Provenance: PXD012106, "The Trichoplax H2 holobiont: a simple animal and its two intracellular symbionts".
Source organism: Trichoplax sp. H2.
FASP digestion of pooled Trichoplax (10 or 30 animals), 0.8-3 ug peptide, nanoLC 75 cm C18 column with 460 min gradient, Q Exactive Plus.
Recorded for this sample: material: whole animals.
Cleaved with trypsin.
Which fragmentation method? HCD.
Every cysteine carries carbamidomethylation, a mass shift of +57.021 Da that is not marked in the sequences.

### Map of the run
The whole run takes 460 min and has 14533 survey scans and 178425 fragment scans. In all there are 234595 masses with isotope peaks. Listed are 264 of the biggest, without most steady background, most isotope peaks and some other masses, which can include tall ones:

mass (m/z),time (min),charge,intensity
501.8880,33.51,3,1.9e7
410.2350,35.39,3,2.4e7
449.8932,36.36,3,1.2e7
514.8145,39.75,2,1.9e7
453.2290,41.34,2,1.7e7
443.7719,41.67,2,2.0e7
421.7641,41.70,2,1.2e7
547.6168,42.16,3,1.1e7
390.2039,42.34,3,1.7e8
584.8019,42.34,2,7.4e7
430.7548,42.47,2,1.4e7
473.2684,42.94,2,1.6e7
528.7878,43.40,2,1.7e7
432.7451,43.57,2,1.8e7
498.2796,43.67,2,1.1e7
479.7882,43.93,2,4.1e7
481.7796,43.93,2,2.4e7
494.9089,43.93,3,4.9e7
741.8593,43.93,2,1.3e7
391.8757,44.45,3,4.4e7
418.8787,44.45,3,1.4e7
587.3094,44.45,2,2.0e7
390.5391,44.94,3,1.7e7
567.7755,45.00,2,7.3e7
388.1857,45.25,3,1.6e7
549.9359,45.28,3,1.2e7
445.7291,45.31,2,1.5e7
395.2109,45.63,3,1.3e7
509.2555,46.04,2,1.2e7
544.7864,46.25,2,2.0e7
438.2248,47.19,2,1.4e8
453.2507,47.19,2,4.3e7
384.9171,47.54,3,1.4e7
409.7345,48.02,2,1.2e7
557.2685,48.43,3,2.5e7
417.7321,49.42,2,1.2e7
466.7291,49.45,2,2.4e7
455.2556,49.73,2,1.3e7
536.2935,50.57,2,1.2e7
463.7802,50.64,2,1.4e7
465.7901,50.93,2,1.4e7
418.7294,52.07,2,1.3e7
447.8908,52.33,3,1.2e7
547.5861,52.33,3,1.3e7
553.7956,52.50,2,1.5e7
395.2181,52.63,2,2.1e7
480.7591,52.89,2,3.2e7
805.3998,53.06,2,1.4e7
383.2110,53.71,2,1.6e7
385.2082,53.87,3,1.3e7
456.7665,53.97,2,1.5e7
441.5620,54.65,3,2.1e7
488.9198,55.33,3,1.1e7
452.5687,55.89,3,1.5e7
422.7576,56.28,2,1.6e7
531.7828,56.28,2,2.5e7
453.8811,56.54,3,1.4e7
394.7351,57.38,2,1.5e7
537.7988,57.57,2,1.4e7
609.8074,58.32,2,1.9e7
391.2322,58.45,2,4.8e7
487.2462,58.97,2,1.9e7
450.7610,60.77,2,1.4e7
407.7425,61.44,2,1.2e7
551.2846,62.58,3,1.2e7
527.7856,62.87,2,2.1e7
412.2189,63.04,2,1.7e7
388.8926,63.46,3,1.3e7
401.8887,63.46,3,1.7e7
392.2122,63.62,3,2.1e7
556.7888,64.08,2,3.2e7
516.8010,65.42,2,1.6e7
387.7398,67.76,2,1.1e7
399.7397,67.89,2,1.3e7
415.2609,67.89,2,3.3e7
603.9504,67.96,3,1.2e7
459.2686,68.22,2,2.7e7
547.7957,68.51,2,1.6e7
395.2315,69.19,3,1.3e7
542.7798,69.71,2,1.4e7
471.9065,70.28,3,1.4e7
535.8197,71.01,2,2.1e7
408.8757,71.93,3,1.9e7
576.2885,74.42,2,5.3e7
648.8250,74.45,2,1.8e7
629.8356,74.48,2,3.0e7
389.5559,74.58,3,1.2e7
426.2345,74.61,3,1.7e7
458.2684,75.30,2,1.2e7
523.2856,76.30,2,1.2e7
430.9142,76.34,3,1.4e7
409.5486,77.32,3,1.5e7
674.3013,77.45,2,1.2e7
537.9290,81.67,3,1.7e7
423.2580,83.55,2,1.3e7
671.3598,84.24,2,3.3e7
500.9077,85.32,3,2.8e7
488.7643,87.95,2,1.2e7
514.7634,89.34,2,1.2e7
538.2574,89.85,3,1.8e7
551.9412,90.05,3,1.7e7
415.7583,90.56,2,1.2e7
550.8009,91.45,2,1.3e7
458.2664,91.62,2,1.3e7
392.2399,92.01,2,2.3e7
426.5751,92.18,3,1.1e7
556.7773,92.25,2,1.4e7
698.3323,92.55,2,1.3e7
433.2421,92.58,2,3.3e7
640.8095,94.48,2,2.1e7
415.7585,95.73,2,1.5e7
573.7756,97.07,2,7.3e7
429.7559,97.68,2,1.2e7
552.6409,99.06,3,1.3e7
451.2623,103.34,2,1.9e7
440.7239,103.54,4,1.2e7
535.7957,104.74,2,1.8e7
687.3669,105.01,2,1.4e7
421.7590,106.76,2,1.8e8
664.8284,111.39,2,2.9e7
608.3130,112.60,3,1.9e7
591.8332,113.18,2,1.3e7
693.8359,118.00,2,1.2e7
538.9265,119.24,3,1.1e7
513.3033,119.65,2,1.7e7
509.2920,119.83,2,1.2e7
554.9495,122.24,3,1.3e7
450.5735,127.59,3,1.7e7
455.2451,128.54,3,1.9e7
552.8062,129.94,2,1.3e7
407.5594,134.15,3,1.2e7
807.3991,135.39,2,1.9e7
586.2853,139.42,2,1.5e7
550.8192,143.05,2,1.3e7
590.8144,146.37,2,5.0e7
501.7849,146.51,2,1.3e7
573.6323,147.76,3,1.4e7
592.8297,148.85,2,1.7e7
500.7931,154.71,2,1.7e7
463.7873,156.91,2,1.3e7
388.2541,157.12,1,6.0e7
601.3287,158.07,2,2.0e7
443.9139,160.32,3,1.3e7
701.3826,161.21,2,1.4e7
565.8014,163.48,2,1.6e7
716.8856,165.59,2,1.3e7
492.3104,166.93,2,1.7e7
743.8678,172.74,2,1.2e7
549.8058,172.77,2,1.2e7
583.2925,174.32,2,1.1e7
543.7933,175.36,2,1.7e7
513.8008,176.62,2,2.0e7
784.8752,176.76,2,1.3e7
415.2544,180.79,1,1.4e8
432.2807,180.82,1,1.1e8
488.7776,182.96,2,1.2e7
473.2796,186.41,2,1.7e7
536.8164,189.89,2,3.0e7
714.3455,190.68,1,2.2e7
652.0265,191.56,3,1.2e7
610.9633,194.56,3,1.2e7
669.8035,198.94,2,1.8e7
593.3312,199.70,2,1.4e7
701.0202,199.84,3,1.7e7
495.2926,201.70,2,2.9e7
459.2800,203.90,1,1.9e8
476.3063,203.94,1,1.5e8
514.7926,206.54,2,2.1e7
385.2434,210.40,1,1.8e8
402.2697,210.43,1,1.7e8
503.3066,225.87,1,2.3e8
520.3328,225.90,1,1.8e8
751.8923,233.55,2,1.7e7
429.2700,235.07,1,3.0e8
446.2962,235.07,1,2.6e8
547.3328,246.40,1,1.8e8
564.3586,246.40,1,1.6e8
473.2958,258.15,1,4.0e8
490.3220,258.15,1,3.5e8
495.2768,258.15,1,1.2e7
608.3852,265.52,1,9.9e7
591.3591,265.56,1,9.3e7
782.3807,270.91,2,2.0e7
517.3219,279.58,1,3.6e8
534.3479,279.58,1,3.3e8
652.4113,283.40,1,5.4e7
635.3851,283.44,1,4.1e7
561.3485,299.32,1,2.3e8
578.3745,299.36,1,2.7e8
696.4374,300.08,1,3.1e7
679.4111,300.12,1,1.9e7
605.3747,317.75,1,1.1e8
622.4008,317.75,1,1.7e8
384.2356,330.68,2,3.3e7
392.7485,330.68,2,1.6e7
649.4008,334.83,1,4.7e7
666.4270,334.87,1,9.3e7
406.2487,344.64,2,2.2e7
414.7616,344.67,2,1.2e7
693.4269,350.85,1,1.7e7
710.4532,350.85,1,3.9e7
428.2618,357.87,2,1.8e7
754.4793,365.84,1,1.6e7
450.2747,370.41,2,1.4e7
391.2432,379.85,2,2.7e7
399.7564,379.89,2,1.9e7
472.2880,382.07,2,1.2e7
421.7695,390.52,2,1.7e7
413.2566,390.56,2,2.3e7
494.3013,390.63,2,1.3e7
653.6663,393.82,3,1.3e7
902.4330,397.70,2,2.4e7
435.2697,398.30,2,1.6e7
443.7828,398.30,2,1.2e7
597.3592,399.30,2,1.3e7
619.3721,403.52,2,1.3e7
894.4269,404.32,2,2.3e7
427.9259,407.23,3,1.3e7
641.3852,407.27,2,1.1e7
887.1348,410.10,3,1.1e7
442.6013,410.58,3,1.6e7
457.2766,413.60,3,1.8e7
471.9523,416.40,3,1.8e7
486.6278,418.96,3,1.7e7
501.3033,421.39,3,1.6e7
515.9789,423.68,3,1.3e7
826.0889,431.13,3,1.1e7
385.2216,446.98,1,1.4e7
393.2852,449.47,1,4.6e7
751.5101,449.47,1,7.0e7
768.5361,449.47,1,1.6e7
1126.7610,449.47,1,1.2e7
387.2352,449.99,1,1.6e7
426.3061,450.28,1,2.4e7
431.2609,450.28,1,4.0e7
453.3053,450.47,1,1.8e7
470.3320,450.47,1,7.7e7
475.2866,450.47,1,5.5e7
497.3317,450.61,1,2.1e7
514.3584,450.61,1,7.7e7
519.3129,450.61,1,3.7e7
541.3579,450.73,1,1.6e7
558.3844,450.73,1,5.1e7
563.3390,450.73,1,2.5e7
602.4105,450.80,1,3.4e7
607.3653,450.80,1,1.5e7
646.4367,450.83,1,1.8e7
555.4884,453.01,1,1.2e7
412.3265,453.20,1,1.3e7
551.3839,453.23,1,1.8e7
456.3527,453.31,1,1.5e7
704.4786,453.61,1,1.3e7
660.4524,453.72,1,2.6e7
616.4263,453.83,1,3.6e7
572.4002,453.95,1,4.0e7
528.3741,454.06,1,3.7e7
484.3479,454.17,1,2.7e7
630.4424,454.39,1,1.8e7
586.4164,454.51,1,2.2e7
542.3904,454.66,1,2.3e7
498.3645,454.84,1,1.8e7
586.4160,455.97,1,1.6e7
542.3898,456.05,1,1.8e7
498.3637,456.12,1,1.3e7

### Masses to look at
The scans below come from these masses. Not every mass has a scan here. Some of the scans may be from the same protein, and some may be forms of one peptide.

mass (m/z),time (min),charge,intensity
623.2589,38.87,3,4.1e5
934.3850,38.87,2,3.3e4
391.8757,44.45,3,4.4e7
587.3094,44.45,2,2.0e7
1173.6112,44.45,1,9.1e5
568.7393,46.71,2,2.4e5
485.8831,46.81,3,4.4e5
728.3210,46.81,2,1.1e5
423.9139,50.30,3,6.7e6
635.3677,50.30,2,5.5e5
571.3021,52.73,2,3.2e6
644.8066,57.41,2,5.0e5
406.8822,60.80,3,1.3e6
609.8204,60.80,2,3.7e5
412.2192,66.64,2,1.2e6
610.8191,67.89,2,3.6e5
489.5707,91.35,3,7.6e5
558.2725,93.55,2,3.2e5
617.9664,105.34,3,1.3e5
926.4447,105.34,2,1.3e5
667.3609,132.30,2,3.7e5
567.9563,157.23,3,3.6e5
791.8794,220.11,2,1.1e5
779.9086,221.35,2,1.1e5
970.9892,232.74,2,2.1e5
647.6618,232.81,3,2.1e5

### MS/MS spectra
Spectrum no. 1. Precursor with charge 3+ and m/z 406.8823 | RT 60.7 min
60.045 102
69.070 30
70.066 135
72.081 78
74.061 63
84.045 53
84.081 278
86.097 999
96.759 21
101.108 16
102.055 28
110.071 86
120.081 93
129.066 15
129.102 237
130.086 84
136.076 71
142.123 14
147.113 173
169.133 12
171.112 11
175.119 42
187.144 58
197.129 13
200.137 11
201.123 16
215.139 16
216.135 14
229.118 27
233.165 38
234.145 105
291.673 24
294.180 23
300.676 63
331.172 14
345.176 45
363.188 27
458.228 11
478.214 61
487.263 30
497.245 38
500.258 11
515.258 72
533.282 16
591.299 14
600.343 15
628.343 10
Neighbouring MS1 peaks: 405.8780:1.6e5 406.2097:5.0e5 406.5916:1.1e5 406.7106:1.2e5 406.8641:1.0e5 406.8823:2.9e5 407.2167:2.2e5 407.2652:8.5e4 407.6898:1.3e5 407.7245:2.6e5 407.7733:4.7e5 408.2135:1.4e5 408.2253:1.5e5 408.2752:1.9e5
Proposed sequence: SSRPSILDESK (confidence 99%)
Assigned peaks: 60.045: a1, 70.066: immonium P, 74.061: y1++, 84.045: immonium E-H2O, 84.081: immonium K-NH3, 86.097: immonium L/I, 101.108: immonium K, 102.055: immonium E, 129.102: y1-H2O, 130.086: y1-NH3, 147.113: y1, 201.123: SI internal, 216.135: y2-H2O, 229.118: LD internal, 234.145: y2, 331.172: b3, 345.176: y3-H2O, 363.188: y3, 478.214: y4, 487.263: a5, 497.245: b5-H2O, 515.258: b5, 591.299: y5, 600.343: a6, 628.343: b6

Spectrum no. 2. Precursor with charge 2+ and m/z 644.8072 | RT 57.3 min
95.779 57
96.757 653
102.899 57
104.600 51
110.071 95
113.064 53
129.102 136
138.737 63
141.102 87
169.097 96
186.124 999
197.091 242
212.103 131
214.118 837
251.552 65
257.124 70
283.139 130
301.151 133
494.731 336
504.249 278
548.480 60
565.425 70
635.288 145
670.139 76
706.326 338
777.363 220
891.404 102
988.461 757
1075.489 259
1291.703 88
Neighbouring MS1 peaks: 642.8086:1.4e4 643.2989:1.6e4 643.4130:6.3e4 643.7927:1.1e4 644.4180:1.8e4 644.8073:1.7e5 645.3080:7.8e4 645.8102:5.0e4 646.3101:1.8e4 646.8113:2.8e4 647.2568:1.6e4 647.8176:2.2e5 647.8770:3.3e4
Proposed sequence: NVSPNAAMSQNR (confidence 99%)
Assigned peaks: 186.124: a2, 197.091: b2-NH3, 212.103: PN internal, 214.118: b2, 257.124: NAA internal, 283.139: b3-H2O, 301.151: b3, 494.731: y9++, 504.249: y4, 635.288: y5, 706.326: y6, 777.363: y7, 891.404: y8, 988.461: y9, 1075.489: y10

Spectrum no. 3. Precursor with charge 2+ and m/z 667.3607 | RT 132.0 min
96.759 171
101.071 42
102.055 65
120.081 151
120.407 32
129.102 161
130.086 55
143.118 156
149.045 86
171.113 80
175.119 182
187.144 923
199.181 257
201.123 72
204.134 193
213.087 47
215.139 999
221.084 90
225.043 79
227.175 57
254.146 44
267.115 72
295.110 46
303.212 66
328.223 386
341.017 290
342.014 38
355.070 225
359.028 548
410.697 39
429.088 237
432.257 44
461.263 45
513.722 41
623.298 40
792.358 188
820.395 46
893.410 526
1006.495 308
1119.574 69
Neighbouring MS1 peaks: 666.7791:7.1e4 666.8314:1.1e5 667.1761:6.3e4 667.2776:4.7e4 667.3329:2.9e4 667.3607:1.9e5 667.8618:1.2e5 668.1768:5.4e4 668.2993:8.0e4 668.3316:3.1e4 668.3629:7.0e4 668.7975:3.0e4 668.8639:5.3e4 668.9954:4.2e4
Proposed sequence: TIIITGCNTGVGK (confidence 99%)
Assigned peaks: 129.102: y1-H2O, 130.086: y1-NH3, 187.144: a2, 199.181: II-CO internal, 204.134: y2, 215.139: b2, 227.175: II internal, 328.223: b3, 461.263: y5, 792.358: y8, 893.410: y9, 1006.495: y10, 1119.574: y11

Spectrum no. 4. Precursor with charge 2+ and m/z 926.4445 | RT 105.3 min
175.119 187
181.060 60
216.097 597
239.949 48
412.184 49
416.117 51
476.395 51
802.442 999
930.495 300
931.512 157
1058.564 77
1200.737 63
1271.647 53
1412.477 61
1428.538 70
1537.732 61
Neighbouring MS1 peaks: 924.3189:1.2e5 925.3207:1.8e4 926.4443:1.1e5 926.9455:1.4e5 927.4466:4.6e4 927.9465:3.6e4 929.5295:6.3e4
Proposed sequence: SQVDSNYQQPSTTAGIR (confidence 90%)
Assigned peaks: 175.119: y1, 216.097: b2, 412.184: b4-H2O, 802.442: y8, 930.495: y9, 1058.564: y10, 1537.732: y14

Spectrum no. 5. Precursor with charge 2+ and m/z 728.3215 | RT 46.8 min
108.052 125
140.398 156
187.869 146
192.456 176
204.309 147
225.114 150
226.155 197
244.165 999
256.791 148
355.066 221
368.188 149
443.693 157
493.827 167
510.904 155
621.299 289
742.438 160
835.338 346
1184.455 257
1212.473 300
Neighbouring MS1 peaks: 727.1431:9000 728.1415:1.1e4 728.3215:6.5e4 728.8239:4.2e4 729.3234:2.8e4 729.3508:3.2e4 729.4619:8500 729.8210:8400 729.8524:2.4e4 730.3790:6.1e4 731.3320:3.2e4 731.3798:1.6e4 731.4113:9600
Proposed sequence: YRDSVPSSCCPK (confidence 60%); or something unlisted (confidence 40%)
Assigned peaks: 226.155: y2-H2O, 244.165: y2, 621.299: b5, 835.338: y7, 1212.473: b10

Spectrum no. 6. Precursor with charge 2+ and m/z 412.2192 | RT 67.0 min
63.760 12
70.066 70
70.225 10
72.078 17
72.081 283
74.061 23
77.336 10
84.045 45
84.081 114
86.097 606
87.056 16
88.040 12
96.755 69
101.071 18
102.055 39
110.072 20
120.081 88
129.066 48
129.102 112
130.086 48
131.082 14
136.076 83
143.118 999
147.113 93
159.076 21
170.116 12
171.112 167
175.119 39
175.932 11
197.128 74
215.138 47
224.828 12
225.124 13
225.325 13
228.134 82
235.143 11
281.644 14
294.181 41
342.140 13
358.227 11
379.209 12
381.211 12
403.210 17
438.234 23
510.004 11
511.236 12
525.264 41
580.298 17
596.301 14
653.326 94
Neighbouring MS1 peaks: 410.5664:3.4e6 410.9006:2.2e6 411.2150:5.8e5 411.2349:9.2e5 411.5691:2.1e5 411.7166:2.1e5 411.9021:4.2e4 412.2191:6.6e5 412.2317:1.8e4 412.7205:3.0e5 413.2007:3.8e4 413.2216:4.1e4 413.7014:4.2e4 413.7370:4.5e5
Proposed sequence: GLGASGSFK (confidence 99%)
Assigned peaks: 84.081: immonium K-NH3, 86.097: immonium L/I, 101.071: GA-CO internal, 120.081: immonium F, 129.066: GA internal, 129.102: y1-H2O, 130.086: y1-NH3, 131.082: AS-CO internal, 143.118: a2, 147.113: y1, 159.076: AS internal, 171.112: b2, 228.134: b3, 294.181: y2, 381.211: y3, 403.210: parent-H2O++, 438.234: y4, 525.264: y5, 596.301: y6, 653.326: y7

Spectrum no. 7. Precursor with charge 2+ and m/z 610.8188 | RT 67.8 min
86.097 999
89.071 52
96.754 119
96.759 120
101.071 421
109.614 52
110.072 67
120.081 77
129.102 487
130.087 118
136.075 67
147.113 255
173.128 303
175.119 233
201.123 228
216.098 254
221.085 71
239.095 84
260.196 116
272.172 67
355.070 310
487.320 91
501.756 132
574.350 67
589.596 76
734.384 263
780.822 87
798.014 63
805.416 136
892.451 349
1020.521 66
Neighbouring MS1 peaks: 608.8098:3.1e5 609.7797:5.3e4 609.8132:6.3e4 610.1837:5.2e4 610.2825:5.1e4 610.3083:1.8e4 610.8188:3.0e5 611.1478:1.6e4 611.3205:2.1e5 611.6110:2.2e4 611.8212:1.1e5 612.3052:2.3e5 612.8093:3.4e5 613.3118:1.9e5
Proposed sequence: ISQSACSGAVIK (confidence 99%)
Assigned peaks: 86.097: immonium L/I, 101.071: immonium Q, 129.102: y1-H2O, 130.087: y1-NH3, 147.113: y1, 173.128: a2, 201.123: b2, 216.098: SQ internal, 260.196: y2, 487.320: y5, 501.756: y10-H2O++, 574.350: y6, 734.384: y7, 805.416: y8, 892.451: y9, 1020.521: y10

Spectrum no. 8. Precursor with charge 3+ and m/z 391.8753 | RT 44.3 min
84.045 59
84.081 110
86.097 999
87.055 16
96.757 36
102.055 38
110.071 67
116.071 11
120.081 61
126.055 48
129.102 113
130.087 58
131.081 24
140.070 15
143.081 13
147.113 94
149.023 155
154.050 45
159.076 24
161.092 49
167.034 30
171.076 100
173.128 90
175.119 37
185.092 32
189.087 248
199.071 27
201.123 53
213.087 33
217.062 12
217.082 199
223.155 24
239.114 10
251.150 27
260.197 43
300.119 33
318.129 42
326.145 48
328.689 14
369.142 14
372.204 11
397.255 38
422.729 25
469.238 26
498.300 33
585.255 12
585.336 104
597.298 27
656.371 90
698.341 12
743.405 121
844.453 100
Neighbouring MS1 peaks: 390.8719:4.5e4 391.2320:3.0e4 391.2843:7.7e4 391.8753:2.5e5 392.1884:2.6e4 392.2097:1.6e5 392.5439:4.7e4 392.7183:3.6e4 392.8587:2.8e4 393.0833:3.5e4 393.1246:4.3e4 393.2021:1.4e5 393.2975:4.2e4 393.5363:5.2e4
Proposed sequence: ISETSASTHIK (confidence 99%)
Assigned peaks: 84.045: immonium E-H2O, 84.081: immonium K-NH3, 86.097: immonium L/I, 102.055: immonium E, 110.071: immonium H, 129.102: y1-H2O, 130.087: y1-NH3, 131.081: SA-CO internal, 147.113: y1, 159.076: SA internal, 161.092: TS-CO internal, 171.076: TS-H2O internal, 173.128: a2, 189.087: TS internal, 199.071: SE-H2O internal, 201.123: b2, 217.082: SE internal, 223.155: HI-CO internal, 239.114: TH internal, 251.150: HI internal, 260.197: y2, 300.119: SET-H2O internal, 318.129: SET internal, 326.145: STH internal, 328.689: y6++, 372.204: y7++, 397.255: y3, 422.729: y8++, 498.300: y4, 585.336: y5, 656.371: y6, 743.405: y7, 844.453: y8

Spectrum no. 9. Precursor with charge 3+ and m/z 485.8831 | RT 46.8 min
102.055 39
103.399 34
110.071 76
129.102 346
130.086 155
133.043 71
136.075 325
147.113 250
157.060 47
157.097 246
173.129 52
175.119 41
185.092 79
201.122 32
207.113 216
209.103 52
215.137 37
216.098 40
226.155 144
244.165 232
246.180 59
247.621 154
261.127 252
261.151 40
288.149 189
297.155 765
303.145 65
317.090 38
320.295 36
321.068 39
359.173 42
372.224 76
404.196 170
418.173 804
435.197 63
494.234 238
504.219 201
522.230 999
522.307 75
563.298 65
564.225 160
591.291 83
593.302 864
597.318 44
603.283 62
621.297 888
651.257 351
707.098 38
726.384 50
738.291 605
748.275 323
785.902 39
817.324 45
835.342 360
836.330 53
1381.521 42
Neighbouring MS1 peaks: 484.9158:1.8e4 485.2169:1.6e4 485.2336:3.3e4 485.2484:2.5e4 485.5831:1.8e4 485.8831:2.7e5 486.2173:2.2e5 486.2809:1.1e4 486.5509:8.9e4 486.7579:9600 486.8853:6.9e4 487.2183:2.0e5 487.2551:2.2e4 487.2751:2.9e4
Proposed sequence: YRDSVPSSCCPK (confidence 99%)
Assigned peaks: 129.102: y1-H2O, 130.086: y1-NH3, 133.043: immonium C(cam), 136.075: immonium Y, 147.113: y1, 157.097: PS-CO internal, 185.092: PS internal, 226.155: y2-H2O, 244.165: y2, 303.145: b2-NH3, 321.068: CC internal, 404.196: y3, 418.173: y7++, 435.197: b3, 494.234: a4, 504.219: b4-H2O, 522.230: b4, 564.225: y4, 593.302: a5, 603.283: b5-H2O, 621.297: b5, 651.257: y5, 738.291: y6, 817.324: y7-H2O, 835.342: y7

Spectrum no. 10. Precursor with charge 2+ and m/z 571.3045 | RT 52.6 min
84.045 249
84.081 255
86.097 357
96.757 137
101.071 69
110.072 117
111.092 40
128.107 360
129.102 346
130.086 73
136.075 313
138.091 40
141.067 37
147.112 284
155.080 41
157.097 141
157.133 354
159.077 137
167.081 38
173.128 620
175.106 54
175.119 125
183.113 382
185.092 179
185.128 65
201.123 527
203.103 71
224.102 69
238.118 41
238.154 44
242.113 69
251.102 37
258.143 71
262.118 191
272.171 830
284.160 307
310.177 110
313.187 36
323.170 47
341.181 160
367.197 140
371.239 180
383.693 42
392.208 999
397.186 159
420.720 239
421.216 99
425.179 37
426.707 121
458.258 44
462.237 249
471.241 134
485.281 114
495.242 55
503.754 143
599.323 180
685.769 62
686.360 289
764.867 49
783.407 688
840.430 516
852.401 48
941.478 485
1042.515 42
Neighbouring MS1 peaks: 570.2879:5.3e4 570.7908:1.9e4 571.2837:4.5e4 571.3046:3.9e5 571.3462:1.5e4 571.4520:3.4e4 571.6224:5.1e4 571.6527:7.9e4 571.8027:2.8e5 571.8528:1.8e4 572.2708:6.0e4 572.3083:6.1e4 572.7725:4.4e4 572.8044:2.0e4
Proposed sequence: VTTGPSNNVPR (confidence 99%)
Assigned peaks: 141.067: TG-H2O internal, 155.080: GP internal, 157.097: PS-CO internal, 159.077: TG internal, 167.081: PS-H2O internal, 173.128: a2, 175.106: TT-CO internal, 175.119: y1, 183.113: b2-H2O, 185.092: PS internal, 201.123: b2, 203.103: TT internal, 224.102: GPS-H2O internal, 242.113: GPS internal, 272.171: y2, 284.160: b3-H2O, 341.181: b4-H2O, 371.239: y3, 383.693: y7-NH3++, 392.208: y7++, 420.720: y8++, 462.237: y9-H2O++, 471.241: y9++, 485.281: y4, 599.323: y5, 686.360: y6, 783.407: y7, 840.430: y8, 941.478: y9, 1042.515: y10

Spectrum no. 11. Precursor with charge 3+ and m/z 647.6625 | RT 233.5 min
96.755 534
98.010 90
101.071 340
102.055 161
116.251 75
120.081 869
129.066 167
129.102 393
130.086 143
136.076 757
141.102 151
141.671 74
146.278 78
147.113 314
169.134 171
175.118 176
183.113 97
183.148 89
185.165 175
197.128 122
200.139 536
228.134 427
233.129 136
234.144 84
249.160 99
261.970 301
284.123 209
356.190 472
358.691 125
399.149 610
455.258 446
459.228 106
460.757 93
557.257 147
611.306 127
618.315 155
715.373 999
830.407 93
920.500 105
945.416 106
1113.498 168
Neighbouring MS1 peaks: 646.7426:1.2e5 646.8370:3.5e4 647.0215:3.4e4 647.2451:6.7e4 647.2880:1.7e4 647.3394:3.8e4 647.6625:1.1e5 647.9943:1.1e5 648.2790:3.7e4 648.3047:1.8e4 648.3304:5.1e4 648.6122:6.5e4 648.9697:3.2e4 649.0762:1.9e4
Proposed sequence: NLQVYPLPADDPGETVGR (confidence 99%)
Assigned peaks: 101.071: immonium Q, 102.055: immonium E, 136.076: immonium Y, 175.118: y1, 200.139: a2, 228.134: b2, 284.123: PAD internal, 356.190: b3, 399.149: PADD internal, 455.258: b4, 557.257: y11++, 618.315: b5, 715.373: b6, 830.407: y8, 945.416: y9, 1113.498: y11

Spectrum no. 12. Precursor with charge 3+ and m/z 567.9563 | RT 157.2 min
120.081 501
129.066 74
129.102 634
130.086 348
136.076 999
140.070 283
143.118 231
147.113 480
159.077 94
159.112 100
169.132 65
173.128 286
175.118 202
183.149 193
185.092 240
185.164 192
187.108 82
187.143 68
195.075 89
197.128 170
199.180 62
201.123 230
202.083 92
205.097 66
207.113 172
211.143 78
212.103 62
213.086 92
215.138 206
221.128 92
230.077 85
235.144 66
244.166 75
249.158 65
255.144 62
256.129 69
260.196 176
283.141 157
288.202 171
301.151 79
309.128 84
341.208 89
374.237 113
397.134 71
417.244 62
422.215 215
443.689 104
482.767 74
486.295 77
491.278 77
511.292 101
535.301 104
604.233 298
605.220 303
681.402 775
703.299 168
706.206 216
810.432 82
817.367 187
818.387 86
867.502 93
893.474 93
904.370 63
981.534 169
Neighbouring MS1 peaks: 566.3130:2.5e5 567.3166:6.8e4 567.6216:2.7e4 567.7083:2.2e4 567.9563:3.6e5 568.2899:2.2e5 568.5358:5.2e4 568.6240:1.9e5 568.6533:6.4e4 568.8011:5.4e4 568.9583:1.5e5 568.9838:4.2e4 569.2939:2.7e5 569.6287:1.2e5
Proposed sequence: QTDNYVNSVLGHNLK (confidence 99%)
Assigned peaks: 129.102: y1-H2O, 130.086: y1-NH3, 136.076: immonium Y, 147.113: y1, 159.112: SV-CO internal, 187.108: SV internal, 202.083: NS internal, 212.103: b2-H2O, 213.086: b2-NH3, 230.077: DN internal, 260.196: y2, 283.141: VNS-H2O internal, 301.151: VNS internal, 309.128: GHN internal, 341.208: y6++, 374.237: y3, 422.215: LGHN internal, 482.767: y9-NH3++, 491.278: y9++, 511.292: y4, 604.233: b5-H2O, 605.220: b5-NH3, 681.402: y6, 703.299: b6-H2O, 867.502: y8, 904.370: b8-H2O, 981.534: y9

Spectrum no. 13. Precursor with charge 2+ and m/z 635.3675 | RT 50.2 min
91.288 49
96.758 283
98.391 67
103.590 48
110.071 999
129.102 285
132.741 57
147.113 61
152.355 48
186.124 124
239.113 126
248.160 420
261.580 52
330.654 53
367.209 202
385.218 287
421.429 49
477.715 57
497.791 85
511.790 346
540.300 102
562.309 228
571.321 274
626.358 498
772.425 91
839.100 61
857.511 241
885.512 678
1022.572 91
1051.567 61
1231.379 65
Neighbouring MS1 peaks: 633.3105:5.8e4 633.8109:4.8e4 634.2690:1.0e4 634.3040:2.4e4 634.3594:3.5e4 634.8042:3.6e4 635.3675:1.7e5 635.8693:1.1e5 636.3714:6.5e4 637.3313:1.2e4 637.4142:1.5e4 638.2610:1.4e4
Proposed sequence: RGVTSGTLIHTK (confidence 90%)
Assigned peaks: 110.071: immonium H, 129.102: y1-H2O, 147.113: y1, 239.113: HT internal, 248.160: y2, 367.209: y3-H2O, 385.218: y3, 511.790: b10++, 562.309: b11++, 626.358: parent-H2O++, 772.425: b8, 885.512: b9, 1022.572: b10

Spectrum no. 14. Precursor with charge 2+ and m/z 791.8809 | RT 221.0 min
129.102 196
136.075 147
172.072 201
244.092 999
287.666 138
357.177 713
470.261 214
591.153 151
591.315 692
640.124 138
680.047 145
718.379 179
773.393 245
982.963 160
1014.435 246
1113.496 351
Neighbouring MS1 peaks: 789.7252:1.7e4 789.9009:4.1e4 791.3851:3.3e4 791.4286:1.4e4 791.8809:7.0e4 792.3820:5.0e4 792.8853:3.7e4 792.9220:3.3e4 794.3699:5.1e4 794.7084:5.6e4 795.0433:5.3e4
Proposed sequence: DGALIVSGSYDGLCR (confidence 90%)
Assigned peaks: 136.075: immonium Y, 244.092: b3, 357.177: b4, 470.261: b5, 1014.435: y9, 1113.496: y10

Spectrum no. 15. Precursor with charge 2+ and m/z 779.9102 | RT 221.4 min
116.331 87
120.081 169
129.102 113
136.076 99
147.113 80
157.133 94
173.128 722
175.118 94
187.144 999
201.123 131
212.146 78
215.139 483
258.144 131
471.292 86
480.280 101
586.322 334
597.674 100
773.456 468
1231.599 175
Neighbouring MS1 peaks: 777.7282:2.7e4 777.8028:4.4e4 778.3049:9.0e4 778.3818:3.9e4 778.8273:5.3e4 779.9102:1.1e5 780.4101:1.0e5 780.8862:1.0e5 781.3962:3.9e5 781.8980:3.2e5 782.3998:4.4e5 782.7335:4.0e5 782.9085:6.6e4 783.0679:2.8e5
Proposed sequence: TIIDDNNPPVSFVK (confidence 90%)
Assigned peaks: 120.081: immonium F, 129.102: y1-H2O, 147.113: y1, 187.144: a2, 215.139: b2, 480.280: y4, 773.456: y7, 1231.599: y11

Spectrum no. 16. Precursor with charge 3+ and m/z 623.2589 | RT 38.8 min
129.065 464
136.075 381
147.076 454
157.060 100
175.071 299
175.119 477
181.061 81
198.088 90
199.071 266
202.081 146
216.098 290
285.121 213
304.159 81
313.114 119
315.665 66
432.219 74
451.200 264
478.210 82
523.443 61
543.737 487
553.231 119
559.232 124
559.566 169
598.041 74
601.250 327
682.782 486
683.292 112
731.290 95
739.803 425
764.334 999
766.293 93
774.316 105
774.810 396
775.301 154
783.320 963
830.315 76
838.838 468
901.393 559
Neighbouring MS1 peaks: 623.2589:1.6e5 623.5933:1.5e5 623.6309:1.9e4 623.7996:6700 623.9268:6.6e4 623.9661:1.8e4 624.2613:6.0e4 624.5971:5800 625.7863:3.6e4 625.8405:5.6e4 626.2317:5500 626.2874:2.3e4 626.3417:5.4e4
Proposed sequence: SSQSNYDNAHSNMQER (confidence 99%)
Assigned peaks: 136.075: immonium Y, 147.076: a2, 157.060: b2-H2O, 175.071: b2, 175.119: y1, 198.088: SQ-H2O internal, 202.081: SN internal, 216.098: SQ internal, 285.121: b3-H2O, 304.159: y2, 432.219: y3, 451.200: y7++, 478.210: y8-NH3++, 543.737: y9++, 601.250: y10++, 682.782: y11++, 731.290: y12-NH3++, 739.803: y12++, 764.334: y6, 774.316: y13-H2O++, 774.810: y13-NH3++, 783.320: y13++, 838.838: y14-NH3++, 901.393: y7

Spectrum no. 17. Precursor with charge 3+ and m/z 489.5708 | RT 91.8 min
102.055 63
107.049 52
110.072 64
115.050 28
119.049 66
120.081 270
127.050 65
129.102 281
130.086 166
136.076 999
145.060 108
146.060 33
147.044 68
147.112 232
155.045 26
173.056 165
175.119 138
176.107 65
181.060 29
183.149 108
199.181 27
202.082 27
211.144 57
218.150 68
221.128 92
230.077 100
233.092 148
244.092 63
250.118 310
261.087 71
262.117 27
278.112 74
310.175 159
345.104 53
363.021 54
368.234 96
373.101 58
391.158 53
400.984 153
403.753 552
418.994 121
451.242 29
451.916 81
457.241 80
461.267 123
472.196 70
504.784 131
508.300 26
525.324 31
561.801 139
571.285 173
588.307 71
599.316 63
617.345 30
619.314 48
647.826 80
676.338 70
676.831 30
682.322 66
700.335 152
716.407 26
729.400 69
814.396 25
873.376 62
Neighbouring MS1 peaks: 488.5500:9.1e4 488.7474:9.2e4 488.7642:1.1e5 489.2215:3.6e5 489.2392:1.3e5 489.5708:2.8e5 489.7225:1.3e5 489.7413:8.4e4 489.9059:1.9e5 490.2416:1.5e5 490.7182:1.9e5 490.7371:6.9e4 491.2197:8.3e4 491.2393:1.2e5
Proposed sequence: N(+0.98)GGDNSDAPIPRPR (confidence 98%)
Assigned peaks: 145.060: a2, 155.045: b2-H2O, 173.056: b2, 175.119: y1, 202.082: a3, 230.077: b3, 345.104: b4, 368.234: y6++, 403.753: y7++, 461.267: y8++, 504.784: y9++, 508.300: y4-NH3, 525.324: y4, 561.801: y10++, 619.314: y11++, 647.826: y12++, 676.338: y13++

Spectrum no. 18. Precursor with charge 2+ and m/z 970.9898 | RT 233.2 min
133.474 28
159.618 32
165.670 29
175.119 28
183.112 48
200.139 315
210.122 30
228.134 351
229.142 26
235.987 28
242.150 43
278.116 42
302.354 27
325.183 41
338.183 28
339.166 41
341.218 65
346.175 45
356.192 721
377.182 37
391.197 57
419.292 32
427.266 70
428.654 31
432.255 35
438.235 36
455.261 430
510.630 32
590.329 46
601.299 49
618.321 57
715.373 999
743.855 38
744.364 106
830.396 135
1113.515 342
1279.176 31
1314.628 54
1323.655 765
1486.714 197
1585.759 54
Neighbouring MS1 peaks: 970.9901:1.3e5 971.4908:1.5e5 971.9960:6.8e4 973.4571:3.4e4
Same neutral mass as scan 11, in a different charge state and at about the same time. Recurring here: scan 11's b2, b3, b4, b5, b6, y1, y8 and y11.
Proposed sequence: NLQVYPLPADDPGETVGR (confidence 99%)
Assigned peaks: 175.119: y1, 200.139: a2, 210.122: b2-H2O, 228.134: b2, 242.150: LQ internal, 338.183: b3-H2O, 339.166: b3-NH3, 341.218: LQV internal, 356.192: b3, 391.197: QVY internal, 427.266: a4, 432.255: y4, 438.235: b4-NH3, 455.261: b4, 590.329: a5, 601.299: b5-NH3, 618.321: b5, 715.373: b6, 743.855: y14++, 830.396: y8, 1113.515: y11, 1323.655: b12, 1486.714: y14

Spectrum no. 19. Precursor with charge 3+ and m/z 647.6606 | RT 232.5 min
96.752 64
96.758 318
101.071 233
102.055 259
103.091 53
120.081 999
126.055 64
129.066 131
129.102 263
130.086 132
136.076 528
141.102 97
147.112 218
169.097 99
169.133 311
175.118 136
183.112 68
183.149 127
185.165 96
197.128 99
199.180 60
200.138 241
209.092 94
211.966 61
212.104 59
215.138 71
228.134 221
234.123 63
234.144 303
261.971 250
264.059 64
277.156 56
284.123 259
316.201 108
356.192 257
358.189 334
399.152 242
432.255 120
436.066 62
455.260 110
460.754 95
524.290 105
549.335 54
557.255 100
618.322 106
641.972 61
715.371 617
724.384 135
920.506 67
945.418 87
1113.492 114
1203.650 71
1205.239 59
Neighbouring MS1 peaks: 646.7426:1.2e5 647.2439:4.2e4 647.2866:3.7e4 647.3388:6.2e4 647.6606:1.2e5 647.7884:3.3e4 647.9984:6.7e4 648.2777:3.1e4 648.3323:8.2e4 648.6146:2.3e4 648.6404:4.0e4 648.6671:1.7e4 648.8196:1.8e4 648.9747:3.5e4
The same neutral mass as scan 18, at another charge. Shared peaks include that scan's b2, b3, b4, b5, b6, y1 and y4.
Proposed sequence: NLQVYPLPADDPGETVGR (confidence 99%)
Assigned peaks: 101.071: immonium Q, 102.055: immonium E, 136.076: immonium Y, 175.118: y1, 200.138: a2, 228.134: b2, 284.123: PAD internal, 356.192: b3, 358.189: y7++, 399.152: PADD internal, 432.255: y4, 455.260: b4, 557.255: y11++, 618.322: b5, 715.371: b6, 945.418: y9

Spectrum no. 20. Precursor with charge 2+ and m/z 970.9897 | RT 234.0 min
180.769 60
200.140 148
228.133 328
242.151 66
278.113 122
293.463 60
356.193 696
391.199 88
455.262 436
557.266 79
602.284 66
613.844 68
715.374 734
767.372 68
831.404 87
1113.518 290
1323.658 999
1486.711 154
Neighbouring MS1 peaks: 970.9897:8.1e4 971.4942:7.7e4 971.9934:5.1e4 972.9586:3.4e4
The same precursor as scan 18. Shared peaks include scan 18's b2, b3, b4, b6, b12, y11 and y14.
Proposed sequence: NLQVYPLPADDPGETVGR (confidence 90%)
Assigned peaks: 200.140: a2, 228.133: b2, 242.151: LQ internal, 356.193: b3, 391.199: QVY internal, 455.262: b4, 557.266: y11++, 715.374: b6, 1113.518: y11, 1323.658: b12, 1486.711: y14

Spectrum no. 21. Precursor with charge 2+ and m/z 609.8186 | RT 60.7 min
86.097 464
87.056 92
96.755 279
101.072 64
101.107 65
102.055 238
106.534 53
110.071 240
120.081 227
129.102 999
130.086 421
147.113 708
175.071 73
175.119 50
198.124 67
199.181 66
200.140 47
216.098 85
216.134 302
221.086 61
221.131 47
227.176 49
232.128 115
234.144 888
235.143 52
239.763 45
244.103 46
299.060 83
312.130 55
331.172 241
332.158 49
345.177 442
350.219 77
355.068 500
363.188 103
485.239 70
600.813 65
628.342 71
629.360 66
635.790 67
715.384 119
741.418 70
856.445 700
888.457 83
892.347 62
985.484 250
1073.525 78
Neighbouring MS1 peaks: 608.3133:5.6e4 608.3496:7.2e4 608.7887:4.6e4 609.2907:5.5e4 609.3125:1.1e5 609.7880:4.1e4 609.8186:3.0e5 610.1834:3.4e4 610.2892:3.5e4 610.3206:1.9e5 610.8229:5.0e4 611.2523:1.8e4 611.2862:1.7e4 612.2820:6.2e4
Same neutral mass as scan 1, in a different charge state and at about the same time. Shared peaks include that scan's b3, b6, y1, y2 and y3.
Proposed sequence: SSRPSILDESK (confidence 99%)
Assigned peaks: 86.097: immonium L/I, 101.107: immonium K, 102.055: immonium E, 129.102: y1-H2O, 130.086: y1-NH3, 147.113: y1, 175.071: b2, 199.181: IL-CO internal, 216.134: y2-H2O, 227.176: IL internal, 234.144: y2, 331.172: b3, 345.177: y3-H2O, 363.188: y3, 600.813: parent-H2O++, 628.342: b6, 741.418: b7, 856.445: b8, 888.457: y8, 985.484: b9

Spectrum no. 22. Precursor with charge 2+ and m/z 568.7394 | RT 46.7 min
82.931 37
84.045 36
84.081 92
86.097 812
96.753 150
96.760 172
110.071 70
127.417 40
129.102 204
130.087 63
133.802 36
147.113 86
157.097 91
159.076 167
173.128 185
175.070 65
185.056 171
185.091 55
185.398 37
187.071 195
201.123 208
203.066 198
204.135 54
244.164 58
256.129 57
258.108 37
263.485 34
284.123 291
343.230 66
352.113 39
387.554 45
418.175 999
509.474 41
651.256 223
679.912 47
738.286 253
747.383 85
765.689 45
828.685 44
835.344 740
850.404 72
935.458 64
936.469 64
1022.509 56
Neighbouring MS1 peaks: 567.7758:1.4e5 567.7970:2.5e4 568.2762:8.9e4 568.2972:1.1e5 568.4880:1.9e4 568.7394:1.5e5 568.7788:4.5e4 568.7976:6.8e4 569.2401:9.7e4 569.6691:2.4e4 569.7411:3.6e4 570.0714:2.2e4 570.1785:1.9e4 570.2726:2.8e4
Against scan 9, the neutral mass is about 319.16 Da lighter. Recurring here: scan 9's y1, y2, y5, y6, y7 and y7++. Shifted by that mass: that scan's b4 to 203.066 (b2 here).
Proposed sequence: DSVPSSCCPK (confidence 99%)
Assigned peaks: 84.081: immonium K-NH3, 129.102: y1-H2O, 130.087: y1-NH3, 147.113: y1, 157.097: PS-CO internal, 175.070: a2, 185.056: b2-H2O, 185.091: PS internal, 203.066: b2, 244.164: y2, 284.123: b3-H2O, 418.175: y7++, 651.256: y5, 738.286: y6, 835.344: y7

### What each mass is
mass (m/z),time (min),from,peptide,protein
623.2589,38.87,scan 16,SSQSNYDNAHSNMQER,Uncharacterized protein (B3S3G3)
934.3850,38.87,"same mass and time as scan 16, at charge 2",SSQSNYDNAHSNMQER,Uncharacterized protein (B3S3G3)
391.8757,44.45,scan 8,ISETSASTHIK,H15 domain-containing protein (B3RQA0)
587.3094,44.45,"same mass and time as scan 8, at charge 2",ISETSASTHIK,H15 domain-containing protein (B3RQA0)
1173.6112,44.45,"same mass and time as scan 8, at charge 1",ISETSASTHIK,H15 domain-containing protein (B3RQA0)
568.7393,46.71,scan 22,DSVPSSCCPK,Tetraspanin (B3RLZ1)
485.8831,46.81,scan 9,YRDSVPSSCCPK,Tetraspanin (B3RLZ1)
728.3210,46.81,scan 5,YRDSVPSSCCPK (uncertain),"Tetraspanin (B3RLZ1), if the peptide is right"
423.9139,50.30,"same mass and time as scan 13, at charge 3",RGVTSGTLIHTK,H15 domain-containing protein (B3RQA0)
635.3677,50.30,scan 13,RGVTSGTLIHTK,H15 domain-containing protein (B3RQA0)
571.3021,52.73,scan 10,VTTGPSNNVPR,Uncharacterized protein (B3S3G3)
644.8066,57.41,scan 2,NVSPNAAMSQNR,Uncharacterized protein (B3S3G3)
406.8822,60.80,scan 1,SSRPSILDESK,Uncharacterized protein (B3S3G3)
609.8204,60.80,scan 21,SSRPSILDESK,Uncharacterized protein (B3S3G3)
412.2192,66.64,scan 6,GLGASGSFK,H15 domain-containing protein (B3RQA0)
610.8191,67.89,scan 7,ISQSACSGAVIK,Tetraspanin (B3RLZ1)
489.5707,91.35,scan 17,N(+0.98)GGDNSDAPIPRPR,Uncharacterized protein (B3S3G3)
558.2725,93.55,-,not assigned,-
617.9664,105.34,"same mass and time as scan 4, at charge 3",SQVDSNYQQPSTTAGIR,Uncharacterized protein (B3S3G3)
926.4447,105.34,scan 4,SQVDSNYQQPSTTAGIR,Uncharacterized protein (B3S3G3)
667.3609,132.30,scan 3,TIIITGCNTGVGK,Retinol dehydrogenase 14 (B3RKD0)
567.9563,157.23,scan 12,QTDNYVNSVLGHNLK,Uncharacterized protein (B3S3G3)
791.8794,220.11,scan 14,DGALIVSGSYDGLCR,Histone H3 recognition and presentation By the Wdr5 module Of the Mll1 complex (B3RPN2)
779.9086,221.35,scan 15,TIIDDNNPPVSFVK,a variant or close relative of Histone H3 recognition and presentation By the Wdr5 module Of the Mll1 complex (B3RPN2)
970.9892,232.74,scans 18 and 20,NLQVYPLPADDPGETVGR,Uncharacterized protein (B3S3G3)
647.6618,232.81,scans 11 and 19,NLQVYPLPADDPGETVGR,Uncharacterized protein (B3S3G3)

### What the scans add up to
- Scans 1, 2, 4, 10, 11, 12, 16, 17, 18, 19, 20 and 21: 8 peptides of Uncharacterized protein (TRIADDRAFT_58711, B3S3G3, Trichoplax adhaerens). These scans cover residues 67-94, 131-141, 278-327, 563-573 and 577-590 of its 603 residues.
- Scans 6, 8 and 13: 3 peptides of H15 domain-containing protein (TRIADDRAFT_53828, B3RQA0, Trichoplax adhaerens). These scans cover residues 58-68 and 73-93 of its 190 residues.
- Scans 7, 9 and 22: 3 peptides of Tetraspanin (TRIADDRAFT_52174, B3RLZ1, Trichoplax adhaerens). These scans cover residues 169-180 and 216-227 of its 265 residues. Scan 5 may belong here too.
- Scans 14 and 15: 2 peptides of Histone H3 recognition and presentation By the Wdr5 module Of the Mll1 complex (TRIADDRAFT_53600, B3RPN2, Trichoplax adhaerens) or of its close relatives.